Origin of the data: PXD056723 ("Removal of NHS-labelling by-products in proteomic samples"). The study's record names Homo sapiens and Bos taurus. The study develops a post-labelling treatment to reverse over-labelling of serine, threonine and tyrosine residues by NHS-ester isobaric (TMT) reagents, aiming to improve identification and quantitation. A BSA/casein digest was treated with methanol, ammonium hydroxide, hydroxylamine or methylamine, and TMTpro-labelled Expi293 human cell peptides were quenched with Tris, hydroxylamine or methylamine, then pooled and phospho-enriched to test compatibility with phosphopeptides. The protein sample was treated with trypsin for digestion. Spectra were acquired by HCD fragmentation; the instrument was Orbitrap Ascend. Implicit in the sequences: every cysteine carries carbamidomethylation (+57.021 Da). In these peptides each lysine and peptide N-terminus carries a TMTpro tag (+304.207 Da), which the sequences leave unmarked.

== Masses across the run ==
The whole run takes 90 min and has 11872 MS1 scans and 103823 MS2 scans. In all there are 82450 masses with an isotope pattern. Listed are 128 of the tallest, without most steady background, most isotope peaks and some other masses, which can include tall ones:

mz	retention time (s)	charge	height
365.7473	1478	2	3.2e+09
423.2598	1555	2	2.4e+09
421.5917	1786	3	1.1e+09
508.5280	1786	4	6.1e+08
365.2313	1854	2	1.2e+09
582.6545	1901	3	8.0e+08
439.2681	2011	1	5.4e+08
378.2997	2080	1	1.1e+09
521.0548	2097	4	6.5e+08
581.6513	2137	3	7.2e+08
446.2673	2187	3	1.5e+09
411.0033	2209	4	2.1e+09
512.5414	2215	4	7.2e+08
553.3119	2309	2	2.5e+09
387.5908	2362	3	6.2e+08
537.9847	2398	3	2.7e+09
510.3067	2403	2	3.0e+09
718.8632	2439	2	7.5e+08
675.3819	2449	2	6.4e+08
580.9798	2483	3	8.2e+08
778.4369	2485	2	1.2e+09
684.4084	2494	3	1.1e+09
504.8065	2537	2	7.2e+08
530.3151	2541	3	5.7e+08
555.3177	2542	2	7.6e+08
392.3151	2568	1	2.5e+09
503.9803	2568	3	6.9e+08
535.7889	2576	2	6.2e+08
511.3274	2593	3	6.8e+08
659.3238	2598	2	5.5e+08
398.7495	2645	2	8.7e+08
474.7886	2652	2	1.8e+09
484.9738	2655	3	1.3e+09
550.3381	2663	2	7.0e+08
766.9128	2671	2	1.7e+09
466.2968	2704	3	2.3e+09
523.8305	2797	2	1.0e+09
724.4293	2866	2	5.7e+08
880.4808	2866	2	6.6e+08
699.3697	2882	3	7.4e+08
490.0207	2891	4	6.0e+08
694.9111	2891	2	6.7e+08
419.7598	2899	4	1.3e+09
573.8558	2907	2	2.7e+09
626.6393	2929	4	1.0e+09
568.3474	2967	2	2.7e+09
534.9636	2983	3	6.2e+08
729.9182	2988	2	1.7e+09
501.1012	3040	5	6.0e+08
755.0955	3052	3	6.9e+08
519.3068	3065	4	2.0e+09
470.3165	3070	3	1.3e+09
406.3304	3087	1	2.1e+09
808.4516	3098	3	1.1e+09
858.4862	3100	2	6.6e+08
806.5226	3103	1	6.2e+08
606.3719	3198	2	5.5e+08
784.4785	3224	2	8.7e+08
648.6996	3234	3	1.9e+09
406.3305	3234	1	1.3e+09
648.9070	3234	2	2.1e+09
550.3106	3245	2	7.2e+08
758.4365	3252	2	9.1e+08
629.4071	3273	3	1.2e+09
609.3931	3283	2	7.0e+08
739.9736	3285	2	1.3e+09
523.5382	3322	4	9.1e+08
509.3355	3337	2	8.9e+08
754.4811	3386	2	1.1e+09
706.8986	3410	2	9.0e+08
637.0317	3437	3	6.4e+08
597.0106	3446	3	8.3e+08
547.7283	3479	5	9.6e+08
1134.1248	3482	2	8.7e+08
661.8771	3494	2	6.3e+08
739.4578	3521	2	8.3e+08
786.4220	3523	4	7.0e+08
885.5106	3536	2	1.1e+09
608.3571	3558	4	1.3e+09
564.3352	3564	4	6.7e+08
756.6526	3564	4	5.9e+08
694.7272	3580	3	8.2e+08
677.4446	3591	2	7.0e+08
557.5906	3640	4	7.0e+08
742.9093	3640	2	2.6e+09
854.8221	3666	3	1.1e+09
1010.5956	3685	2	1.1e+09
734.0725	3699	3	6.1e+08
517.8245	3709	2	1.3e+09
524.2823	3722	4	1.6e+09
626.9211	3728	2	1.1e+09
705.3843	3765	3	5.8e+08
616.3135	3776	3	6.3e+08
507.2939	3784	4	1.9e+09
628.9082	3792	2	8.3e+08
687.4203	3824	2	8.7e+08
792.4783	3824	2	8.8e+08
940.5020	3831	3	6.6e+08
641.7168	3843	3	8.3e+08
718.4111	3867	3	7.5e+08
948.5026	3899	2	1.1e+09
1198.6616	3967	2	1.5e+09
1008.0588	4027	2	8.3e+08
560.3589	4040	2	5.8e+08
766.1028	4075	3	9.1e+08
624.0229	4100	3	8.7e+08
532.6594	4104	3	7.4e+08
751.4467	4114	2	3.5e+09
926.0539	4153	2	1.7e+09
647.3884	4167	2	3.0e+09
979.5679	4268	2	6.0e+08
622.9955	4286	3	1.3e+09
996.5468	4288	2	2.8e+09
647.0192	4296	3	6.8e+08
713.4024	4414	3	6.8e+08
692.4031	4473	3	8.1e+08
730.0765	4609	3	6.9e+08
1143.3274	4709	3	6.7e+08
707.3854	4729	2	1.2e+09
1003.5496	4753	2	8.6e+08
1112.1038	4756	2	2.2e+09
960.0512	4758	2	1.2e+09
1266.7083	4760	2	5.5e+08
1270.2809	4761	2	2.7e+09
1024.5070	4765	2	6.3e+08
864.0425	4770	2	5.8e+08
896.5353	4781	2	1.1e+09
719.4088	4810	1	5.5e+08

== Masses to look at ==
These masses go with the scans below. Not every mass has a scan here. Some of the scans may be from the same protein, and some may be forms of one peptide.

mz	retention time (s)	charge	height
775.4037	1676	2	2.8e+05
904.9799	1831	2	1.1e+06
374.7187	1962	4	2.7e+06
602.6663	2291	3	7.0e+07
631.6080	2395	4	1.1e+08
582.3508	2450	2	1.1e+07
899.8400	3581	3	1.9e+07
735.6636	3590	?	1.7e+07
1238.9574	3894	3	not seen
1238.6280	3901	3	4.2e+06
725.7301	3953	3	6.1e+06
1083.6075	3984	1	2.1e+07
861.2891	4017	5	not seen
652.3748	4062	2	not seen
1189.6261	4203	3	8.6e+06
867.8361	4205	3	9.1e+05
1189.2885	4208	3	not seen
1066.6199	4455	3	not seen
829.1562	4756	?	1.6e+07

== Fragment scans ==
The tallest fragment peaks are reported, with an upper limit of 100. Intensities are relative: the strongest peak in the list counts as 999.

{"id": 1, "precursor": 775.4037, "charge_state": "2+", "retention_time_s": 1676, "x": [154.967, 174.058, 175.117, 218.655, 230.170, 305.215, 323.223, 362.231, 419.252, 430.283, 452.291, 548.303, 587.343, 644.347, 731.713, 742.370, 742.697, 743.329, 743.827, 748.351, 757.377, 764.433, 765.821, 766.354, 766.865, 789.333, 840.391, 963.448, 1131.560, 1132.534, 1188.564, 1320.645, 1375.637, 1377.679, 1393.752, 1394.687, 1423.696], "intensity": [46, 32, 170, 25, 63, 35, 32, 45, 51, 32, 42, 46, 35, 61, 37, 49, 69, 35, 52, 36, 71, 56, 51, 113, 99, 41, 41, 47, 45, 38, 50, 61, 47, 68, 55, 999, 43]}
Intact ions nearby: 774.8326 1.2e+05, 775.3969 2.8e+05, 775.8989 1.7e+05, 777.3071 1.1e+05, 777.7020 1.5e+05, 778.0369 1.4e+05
Ions assigned: y1 = 175.117, b1 = 362.231, b2 = 419.252, b4 = 587.343, y8 = 963.448, y10 = 1131.560, y11 = 1188.564
Candidate sequences:
1. GGPAGPYQQSQR, low, 55%
2. something unlisted, low, 45%

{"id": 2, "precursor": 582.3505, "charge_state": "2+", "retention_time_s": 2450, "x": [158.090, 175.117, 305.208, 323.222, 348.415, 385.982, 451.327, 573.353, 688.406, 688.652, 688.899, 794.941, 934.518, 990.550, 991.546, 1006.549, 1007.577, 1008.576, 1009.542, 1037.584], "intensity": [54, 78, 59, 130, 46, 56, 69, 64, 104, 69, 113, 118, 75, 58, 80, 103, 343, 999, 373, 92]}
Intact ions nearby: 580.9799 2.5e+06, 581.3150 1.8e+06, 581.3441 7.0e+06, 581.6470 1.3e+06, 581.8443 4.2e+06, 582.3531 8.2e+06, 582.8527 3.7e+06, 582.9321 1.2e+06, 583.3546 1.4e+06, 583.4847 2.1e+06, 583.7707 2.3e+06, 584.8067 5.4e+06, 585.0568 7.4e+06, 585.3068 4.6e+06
Ions assigned: none
Candidate sequences: unidentified

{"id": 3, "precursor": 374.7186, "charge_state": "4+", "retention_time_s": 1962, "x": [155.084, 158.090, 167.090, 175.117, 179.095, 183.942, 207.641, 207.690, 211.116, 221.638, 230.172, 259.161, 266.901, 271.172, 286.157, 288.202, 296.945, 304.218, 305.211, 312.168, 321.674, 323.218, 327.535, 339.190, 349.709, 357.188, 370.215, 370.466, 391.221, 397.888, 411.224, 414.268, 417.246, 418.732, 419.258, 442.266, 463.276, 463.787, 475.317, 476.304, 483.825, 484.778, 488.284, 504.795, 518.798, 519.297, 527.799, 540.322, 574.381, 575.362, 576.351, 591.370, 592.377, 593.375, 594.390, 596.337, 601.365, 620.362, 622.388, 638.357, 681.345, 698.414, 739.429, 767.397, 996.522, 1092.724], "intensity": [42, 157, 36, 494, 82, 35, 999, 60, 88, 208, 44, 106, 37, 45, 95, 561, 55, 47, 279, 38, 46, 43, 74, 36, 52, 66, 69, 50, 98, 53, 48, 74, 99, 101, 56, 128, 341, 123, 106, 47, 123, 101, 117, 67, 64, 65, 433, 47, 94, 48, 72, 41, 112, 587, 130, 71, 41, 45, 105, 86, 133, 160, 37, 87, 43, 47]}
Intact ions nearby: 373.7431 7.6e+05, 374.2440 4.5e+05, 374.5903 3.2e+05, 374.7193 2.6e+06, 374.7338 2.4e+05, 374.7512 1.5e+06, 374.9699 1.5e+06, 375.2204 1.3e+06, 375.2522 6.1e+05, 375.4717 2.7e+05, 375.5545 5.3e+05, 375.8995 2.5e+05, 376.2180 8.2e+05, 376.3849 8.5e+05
Ions assigned: y1-17 = 158.090, y1 = 175.117, b1^2 = 221.638, y2-17 = 271.172, b2^2 = 286.157, y2 = 288.202, cleaved tag = 305.211, b3^2 = 321.674, y6^2 = 349.709, EAR internal = 357.188, precursor-18^4 = 370.215, precursor-17^4 = 370.466, b4-17^2 = 391.221, a1 = 414.268, y3 = 417.246, y7-17^2 = 419.258, b1 = 442.266, y8^2 = 463.276, y4 = 488.284, b6^2 = 504.795, y9-18^2 = 518.798, y9-17^2 = 519.297, y9^2 = 527.799, b7^2 = 540.322, b8-17^2 = 596.337, y5 = 601.365, y6 = 698.414
Candidate sequences:
1. HEARPLAELR, high, 99%

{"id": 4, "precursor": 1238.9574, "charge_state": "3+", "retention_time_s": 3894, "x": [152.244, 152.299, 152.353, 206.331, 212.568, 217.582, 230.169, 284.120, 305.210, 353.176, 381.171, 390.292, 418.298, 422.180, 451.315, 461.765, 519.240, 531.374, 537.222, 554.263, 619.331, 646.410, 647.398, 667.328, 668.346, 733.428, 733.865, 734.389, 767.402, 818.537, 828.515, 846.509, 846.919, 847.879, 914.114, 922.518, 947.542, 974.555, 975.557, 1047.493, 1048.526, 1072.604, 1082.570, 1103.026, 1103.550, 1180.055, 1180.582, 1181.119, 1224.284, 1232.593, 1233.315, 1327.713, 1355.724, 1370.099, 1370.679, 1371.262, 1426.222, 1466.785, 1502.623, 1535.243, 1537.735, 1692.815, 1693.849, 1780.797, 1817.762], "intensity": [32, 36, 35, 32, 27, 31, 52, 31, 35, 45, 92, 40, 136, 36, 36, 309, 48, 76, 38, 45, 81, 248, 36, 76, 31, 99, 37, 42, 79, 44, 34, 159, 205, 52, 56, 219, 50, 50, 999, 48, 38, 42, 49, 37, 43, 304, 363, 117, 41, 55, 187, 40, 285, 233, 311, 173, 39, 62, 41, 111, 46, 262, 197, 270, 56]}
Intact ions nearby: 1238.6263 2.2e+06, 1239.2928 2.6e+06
Ions assigned: PGE internal = 284.120, cleaved tag = 305.210, EPPG internal = 381.171, b1 = 418.298, y1 = 451.315, y5^2 = 461.765, b2 = 531.374, y8^2 = 619.331, b3 = 646.410, y9-17^2 = 668.346, b4 = 733.428, y10^2 = 733.865, b5-18 = 828.515, b5 = 846.509, y12^2 = 846.919, y5 = 922.518, b6 = 975.557, b7 = 1072.604, y17^2 = 1103.550, y19^2 = 1180.582, precursor-17^3 = 1233.315, b10 = 1355.724, y23^2 = 1370.679, y26^2 = 1535.243, y12 = 1692.815, b14 = 1693.849
Candidate sequences:
1. LLDSLEPPGEPGPSTN[Deamidated]IPENDTVDGREEK, medium, 70%
2. LLDSLEPPGEPGPSTNIPENDTVDGREEK via the M+1 peak, very low, 15%
3. something unlisted, very low, 15%
The extra dalton could be deamidation or an isotope peak.

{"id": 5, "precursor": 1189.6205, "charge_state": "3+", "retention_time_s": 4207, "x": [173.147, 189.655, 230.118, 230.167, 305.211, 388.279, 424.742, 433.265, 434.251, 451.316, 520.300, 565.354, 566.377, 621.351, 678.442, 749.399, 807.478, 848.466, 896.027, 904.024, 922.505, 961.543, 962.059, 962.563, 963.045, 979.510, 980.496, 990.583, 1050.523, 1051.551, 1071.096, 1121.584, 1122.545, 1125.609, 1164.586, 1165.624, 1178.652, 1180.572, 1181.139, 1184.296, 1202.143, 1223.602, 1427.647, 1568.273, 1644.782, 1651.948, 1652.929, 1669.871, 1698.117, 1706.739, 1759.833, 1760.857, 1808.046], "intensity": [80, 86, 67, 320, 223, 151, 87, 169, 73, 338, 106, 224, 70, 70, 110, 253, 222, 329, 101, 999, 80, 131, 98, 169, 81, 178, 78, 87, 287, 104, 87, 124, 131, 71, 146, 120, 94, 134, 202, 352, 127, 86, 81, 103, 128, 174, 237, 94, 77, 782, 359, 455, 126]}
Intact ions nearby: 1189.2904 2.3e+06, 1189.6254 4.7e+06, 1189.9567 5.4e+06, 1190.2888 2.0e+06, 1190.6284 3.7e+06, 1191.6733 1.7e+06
Ions assigned: cleaved tag = 305.211, b1 = 433.265, y1 = 451.316, b2 = 520.300, y2 = 565.354, b3 = 621.351, y3 = 678.442, b4 = 749.399, y4 = 807.478, b5 = 848.466, y10^2 = 904.024, y5 = 922.505, y11^2 = 961.543, b6 = 979.510, b8 = 1121.584, y7 = 1164.586, b13 = 1644.782, b14 = 1759.833
Candidate sequences:
1. QSTQVMAASMSAFDPLKNQDEINK via the M+1 peak, fairly high, 90%

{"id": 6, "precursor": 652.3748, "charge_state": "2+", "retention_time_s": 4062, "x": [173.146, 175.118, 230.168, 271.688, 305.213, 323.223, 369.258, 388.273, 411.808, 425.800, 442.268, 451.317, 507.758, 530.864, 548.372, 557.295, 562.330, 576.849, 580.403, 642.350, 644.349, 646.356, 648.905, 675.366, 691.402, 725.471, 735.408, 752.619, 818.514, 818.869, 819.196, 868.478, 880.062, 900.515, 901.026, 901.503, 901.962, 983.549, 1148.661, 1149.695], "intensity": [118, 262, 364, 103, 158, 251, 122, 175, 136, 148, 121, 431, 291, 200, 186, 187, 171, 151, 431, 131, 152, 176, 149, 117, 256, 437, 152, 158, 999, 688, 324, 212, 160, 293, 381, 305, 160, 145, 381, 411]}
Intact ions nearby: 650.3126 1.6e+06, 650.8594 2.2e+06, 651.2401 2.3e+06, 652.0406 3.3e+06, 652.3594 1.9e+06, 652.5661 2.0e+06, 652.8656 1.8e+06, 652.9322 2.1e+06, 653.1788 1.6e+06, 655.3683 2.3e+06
Ions assigned: none
Candidate sequences: no reliable match

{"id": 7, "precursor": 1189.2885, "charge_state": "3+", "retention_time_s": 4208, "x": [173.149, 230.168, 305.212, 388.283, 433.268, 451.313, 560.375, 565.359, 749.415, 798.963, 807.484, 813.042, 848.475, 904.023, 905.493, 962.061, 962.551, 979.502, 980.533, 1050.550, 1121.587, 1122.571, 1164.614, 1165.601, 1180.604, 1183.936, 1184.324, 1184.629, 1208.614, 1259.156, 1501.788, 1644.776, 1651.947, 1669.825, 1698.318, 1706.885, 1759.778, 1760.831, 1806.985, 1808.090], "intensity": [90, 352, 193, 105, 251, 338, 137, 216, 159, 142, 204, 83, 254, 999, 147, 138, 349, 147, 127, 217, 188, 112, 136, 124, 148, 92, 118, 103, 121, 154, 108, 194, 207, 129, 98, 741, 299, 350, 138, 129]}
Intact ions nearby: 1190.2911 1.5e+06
Ions assigned: cleaved tag = 305.212, b1 = 433.268, y1 = 451.313, y2 = 565.359, b4 = 749.415, y8^2 = 798.963, y4 = 807.484, b5 = 848.475, y10^2 = 904.023, y5-17 = 905.493, b6 = 979.502, b7 = 1050.550, b8 = 1121.587, y7 = 1164.614, b9 = 1208.614, b13 = 1644.776
Candidate sequences:
1. QSTQVMAASMSAFDPLKNQDEINK, high, 98%

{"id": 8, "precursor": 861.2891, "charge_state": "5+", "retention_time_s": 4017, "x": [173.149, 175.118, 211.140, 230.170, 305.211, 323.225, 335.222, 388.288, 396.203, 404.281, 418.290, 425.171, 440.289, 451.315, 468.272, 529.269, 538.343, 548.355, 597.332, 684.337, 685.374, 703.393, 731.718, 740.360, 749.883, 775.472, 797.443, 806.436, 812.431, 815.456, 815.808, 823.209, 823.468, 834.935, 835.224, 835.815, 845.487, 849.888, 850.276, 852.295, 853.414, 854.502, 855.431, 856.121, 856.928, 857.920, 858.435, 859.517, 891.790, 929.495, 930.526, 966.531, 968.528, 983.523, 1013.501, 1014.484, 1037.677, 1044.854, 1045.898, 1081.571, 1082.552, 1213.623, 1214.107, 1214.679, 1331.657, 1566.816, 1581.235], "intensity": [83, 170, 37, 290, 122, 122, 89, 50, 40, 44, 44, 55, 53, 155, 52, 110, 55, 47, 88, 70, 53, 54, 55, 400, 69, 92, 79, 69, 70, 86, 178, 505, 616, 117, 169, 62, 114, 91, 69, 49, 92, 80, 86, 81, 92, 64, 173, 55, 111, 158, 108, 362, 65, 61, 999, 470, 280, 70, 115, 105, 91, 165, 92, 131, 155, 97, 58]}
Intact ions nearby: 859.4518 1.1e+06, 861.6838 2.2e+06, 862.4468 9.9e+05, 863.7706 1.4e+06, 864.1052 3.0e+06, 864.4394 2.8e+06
Ions assigned: none
Candidate sequences: none found

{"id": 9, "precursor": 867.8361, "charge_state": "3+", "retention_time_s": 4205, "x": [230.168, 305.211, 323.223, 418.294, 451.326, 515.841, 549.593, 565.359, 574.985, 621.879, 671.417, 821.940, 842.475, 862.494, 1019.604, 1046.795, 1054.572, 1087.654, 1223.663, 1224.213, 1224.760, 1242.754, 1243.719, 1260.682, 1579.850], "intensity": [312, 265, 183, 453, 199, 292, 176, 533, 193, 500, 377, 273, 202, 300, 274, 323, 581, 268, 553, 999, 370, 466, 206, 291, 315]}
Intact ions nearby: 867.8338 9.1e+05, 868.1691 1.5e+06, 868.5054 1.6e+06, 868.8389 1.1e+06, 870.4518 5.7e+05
Ions assigned: cleaved tag = 305.211, b1 = 418.294, y3^2 = 515.841, b2 = 565.359, y5^2 = 621.879, y6^2 = 671.417, y5-18 = 1224.760, y5 = 1242.754, b8 = 1260.682
Candidate sequences:
1. LFPLNQQDVPDKFK, fairly high, 90%

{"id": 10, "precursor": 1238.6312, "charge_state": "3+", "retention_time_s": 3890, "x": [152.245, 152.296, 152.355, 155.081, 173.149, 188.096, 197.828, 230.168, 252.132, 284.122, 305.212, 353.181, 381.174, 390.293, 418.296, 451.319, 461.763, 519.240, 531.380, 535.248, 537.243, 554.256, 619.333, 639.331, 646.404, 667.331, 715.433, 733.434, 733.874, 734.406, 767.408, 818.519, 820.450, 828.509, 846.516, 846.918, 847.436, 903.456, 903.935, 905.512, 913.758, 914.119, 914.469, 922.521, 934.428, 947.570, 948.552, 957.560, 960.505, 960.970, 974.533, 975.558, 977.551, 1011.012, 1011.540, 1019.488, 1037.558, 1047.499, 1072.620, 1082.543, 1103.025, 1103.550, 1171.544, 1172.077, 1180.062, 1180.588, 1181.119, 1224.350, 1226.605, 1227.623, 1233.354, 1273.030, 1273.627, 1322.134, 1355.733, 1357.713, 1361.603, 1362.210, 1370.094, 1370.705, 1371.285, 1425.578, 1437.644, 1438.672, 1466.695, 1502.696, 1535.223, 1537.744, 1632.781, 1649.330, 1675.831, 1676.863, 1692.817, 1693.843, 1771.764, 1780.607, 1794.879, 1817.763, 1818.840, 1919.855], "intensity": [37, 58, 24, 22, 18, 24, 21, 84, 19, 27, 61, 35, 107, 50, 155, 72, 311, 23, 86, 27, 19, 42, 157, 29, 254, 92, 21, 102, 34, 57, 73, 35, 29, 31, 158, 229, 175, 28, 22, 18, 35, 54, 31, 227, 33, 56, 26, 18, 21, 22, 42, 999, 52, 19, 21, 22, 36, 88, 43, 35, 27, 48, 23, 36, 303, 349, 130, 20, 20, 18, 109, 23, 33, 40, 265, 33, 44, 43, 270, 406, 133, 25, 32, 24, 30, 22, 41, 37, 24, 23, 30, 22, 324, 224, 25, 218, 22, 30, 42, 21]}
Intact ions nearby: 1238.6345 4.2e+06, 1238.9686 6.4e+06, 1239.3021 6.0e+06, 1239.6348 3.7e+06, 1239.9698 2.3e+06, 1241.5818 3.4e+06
Ions assigned: PG internal = 155.081, PPG internal = 252.132, PGE internal = 284.122, cleaved tag = 305.212, EPPG internal = 381.174, b1 = 418.296, y1 = 451.319, y5^2 = 461.763, b2 = 531.380, PPGEPG internal = 535.248, PGPSTN internal = 554.256, y8^2 = 619.333, b3 = 646.404, b4-18 = 715.433, b4 = 733.434, y10^2 = 733.874, a5 = 818.519, b5-18 = 828.509, b5 = 846.516, y12^2 = 846.918, y13^2 = 903.456, y5-17 = 905.512, y5 = 922.521, a6 = 947.570, b6-18 = 957.560, b6 = 975.558, y15^2 = 1011.012, y6 = 1037.558, b7 = 1072.620, y17^2 = 1103.025, y19-17^2 = 1171.544, y19^2 = 1180.062, b10 = 1355.733, y12-17 = 1675.831, y12 = 1692.817
Candidate sequences:
1. LLDSLEPPGEPGPSTNIPENDTVDGREEK, high, 99%

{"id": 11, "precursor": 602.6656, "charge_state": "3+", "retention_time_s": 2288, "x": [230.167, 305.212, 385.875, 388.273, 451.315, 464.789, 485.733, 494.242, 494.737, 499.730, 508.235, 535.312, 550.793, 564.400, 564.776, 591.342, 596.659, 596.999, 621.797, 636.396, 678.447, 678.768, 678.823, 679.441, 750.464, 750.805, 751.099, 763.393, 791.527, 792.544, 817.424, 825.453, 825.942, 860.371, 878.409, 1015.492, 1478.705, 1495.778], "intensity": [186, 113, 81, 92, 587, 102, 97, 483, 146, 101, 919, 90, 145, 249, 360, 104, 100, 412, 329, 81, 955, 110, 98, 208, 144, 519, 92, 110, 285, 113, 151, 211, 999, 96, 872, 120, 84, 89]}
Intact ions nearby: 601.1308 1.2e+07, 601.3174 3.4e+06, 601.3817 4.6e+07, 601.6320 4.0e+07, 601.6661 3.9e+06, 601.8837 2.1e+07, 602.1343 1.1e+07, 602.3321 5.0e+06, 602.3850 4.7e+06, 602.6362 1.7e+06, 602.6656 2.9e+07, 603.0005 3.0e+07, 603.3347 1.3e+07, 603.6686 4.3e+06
Ions assigned: cleaved tag = 305.212, y1 = 451.315, y5^2 = 464.789, b6-17^2 = 499.730, b6^2 = 508.235, b2 = 535.312, y2 = 564.400, b7^2 = 564.776, precursor-18^3 = 596.659, precursor-17^3 = 596.999, b8^2 = 621.797, y3 = 678.447, b4 = 763.393, y4 = 791.527, b5 = 878.409, b6 = 1015.492
Candidate sequences:
1. TENNDHINLK, high, 99%

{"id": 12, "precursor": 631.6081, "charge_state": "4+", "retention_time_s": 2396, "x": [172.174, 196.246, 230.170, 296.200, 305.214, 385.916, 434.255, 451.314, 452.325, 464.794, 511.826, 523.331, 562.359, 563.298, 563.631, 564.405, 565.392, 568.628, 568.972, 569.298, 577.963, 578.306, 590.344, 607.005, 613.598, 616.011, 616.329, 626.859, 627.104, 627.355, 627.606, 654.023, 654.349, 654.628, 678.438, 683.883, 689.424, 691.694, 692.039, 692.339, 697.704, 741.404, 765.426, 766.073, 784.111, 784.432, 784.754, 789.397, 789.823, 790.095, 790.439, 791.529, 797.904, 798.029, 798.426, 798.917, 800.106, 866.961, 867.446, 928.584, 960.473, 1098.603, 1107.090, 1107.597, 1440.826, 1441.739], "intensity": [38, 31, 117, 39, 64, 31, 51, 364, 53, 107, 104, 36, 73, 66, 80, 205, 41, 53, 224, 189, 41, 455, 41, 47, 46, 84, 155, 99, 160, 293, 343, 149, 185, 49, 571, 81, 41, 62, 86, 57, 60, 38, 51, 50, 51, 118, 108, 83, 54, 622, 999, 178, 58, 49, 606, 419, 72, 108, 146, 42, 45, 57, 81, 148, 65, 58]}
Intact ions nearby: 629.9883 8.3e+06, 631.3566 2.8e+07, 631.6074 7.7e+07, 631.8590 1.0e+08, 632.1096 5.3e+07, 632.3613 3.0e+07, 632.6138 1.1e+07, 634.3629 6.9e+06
Against scan 11, the neutral mass is about 717.43 Da heavier. The peaks in common include that scan's y1, y2, y3, y4 and y5^2. Moved by the same mass, divided by the ion's charge: scan 11's b6^2 to 866.961 (b10^2 here).
Ions assigned: cleaved tag = 305.214, b1 = 434.255, y1 = 451.314, y5^2 = 464.794, b4^2 = 511.826, b5^2 = 562.359, y2 = 564.405, b10^3 = 578.306, b3 = 590.344, b11^3 = 616.011, precursor-18^4 = 627.104, precursor-17^4 = 627.355, precursor-17^4+i = 627.606, b12^3 = 654.023, y3 = 678.438, b7^2 = 683.883, y4 = 791.529, b9^2 = 798.426, b10^2 = 866.961, y5 = 928.584
Candidate sequences:
1. EGVKTENNDHINLK, high, 99%

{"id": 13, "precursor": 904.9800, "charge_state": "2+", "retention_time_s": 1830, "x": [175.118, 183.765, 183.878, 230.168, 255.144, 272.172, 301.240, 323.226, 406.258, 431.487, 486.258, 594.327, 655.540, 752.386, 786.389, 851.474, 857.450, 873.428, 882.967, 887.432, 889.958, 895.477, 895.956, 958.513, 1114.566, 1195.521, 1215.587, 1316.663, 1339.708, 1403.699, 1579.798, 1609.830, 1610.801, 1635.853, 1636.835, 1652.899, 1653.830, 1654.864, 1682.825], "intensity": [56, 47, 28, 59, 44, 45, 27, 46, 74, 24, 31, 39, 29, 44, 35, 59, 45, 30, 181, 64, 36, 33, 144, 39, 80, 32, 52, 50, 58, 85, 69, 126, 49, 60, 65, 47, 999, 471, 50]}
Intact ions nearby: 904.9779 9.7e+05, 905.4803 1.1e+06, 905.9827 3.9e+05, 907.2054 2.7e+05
Ions assigned: y1 = 175.118, y2-17 = 255.144, y2 = 272.172, b1 = 406.258, b3 = 594.327, b6 = 851.474, y9 = 958.513, y11 = 1114.566, y13 = 1316.663, b11 = 1339.708, y14 = 1403.699
Candidate sequences:
1. TSTTGVATTQSPTPR, high, 99%

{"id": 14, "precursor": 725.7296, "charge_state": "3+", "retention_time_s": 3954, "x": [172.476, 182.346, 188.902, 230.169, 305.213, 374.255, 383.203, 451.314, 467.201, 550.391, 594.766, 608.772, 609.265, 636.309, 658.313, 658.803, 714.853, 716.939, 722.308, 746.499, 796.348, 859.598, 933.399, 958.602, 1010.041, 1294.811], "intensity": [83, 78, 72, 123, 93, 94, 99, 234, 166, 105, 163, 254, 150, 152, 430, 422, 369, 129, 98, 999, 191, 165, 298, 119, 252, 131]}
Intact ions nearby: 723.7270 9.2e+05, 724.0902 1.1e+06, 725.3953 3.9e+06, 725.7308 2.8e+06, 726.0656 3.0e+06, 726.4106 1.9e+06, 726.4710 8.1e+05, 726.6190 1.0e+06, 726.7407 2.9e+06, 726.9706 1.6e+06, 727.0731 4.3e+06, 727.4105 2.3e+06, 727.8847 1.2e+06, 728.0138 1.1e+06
Ions assigned: none
Candidate sequences: none found

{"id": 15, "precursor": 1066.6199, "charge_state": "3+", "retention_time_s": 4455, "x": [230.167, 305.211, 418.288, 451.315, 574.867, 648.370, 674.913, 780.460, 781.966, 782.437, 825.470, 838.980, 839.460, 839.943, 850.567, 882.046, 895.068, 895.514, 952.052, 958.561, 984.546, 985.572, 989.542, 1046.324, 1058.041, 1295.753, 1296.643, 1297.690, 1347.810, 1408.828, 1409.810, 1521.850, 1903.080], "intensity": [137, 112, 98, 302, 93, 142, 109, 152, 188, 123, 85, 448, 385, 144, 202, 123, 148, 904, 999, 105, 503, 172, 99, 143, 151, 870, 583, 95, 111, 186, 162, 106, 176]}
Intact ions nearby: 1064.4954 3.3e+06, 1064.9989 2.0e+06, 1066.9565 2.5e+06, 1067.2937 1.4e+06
Ions assigned: cleaved tag = 305.211, b1 = 418.288, y1 = 451.315, b5^2 = 574.867, y9^2 = 648.370, y4 = 780.460, b9^2 = 781.966, b10^2 = 838.980, b11^2 = 895.514, b12^2 = 952.052, y6 = 984.546, y9 = 1295.753, b7 = 1347.810, y10 = 1408.828, b12 = 1903.080
Candidate sequences:
1. LKPSNAQSQNILPTIGFSIEK, fairly high, 90%

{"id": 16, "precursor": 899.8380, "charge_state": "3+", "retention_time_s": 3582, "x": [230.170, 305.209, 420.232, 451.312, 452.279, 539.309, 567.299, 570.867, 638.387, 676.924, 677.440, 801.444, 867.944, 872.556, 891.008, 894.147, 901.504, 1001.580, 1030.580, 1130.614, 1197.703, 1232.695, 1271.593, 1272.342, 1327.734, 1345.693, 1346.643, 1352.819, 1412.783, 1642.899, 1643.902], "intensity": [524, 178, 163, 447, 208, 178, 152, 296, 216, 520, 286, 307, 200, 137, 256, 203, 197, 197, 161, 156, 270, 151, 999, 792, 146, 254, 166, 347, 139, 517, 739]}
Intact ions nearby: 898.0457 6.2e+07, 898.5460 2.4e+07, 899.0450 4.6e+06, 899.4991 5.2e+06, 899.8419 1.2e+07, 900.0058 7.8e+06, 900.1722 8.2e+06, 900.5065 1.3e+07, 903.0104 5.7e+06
Ions assigned: y1 = 451.312, b1 = 452.279, b2 = 539.309, b3 = 638.387, y7^2 = 676.924, b4 = 801.444, y11-17^2 = 891.008, b6 = 1001.580, y13^2 = 1030.580, b7 = 1130.614, b9 = 1345.693, y7 = 1352.819
Candidate sequences:
1. FSVYVTESQPDLSGKK, high, 99%

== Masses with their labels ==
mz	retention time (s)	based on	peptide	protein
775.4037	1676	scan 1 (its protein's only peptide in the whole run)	GGPAGPYQQSQR (uncertain)	EARS2, if the peptide is right (rests on one peptide)
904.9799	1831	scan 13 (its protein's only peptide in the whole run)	TSTTGVATTQSPTPR	LMO7 (rests on one peptide)
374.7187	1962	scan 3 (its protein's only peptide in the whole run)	HEARPLAELR	PML (rests on one peptide)
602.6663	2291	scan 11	TENNDHINLK	SUMO2
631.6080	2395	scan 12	EGVKTENNDHINLK	SUMO2
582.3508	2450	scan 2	unknown	-
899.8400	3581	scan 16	FSVYVTESQPDLSGKK	EIF2B1
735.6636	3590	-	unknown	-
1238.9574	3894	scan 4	LLDSLEPPGEPGPSTN[Deamidated]IPENDTVDGREEK (uncertain)	TFG
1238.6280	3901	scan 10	LLDSLEPPGEPGPSTNIPENDTVDGREEK	TFG
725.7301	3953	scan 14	unknown	-
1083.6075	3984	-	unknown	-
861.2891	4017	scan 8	unknown	-
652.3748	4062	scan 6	unknown	-
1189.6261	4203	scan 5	QSTQVMAASMSAFDPLKNQDEINK via the M+1 peak	TFG
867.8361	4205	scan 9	LFPLNQQDVPDKFK	EIF2B1
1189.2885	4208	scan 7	QSTQVMAASMSAFDPLKNQDEINK	TFG
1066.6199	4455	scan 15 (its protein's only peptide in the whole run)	LKPSNAQSQNILPTIGFSIEK	ARL6 (rests on one peptide)
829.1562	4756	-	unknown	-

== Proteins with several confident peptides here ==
- Scans 4, 5, 7 and 10: 2 peptides of Protein TFG (TFG, Q92734). These scans cover residues 119-147 and 156-179 of its 400 residues.
- Scans 9 and 16: 2 peptides of Translation initiation factor eIF2B subunit alpha (EIF2B1, Q14232). These scans cover residues 148-163 and 238-251 of its 305 residues.
- Scans 11 and 12: 2 peptides of Small ubiquitin-related modifier 2 (SUMO2, P61956). These scans cover residues 8-21 of its 95 residues.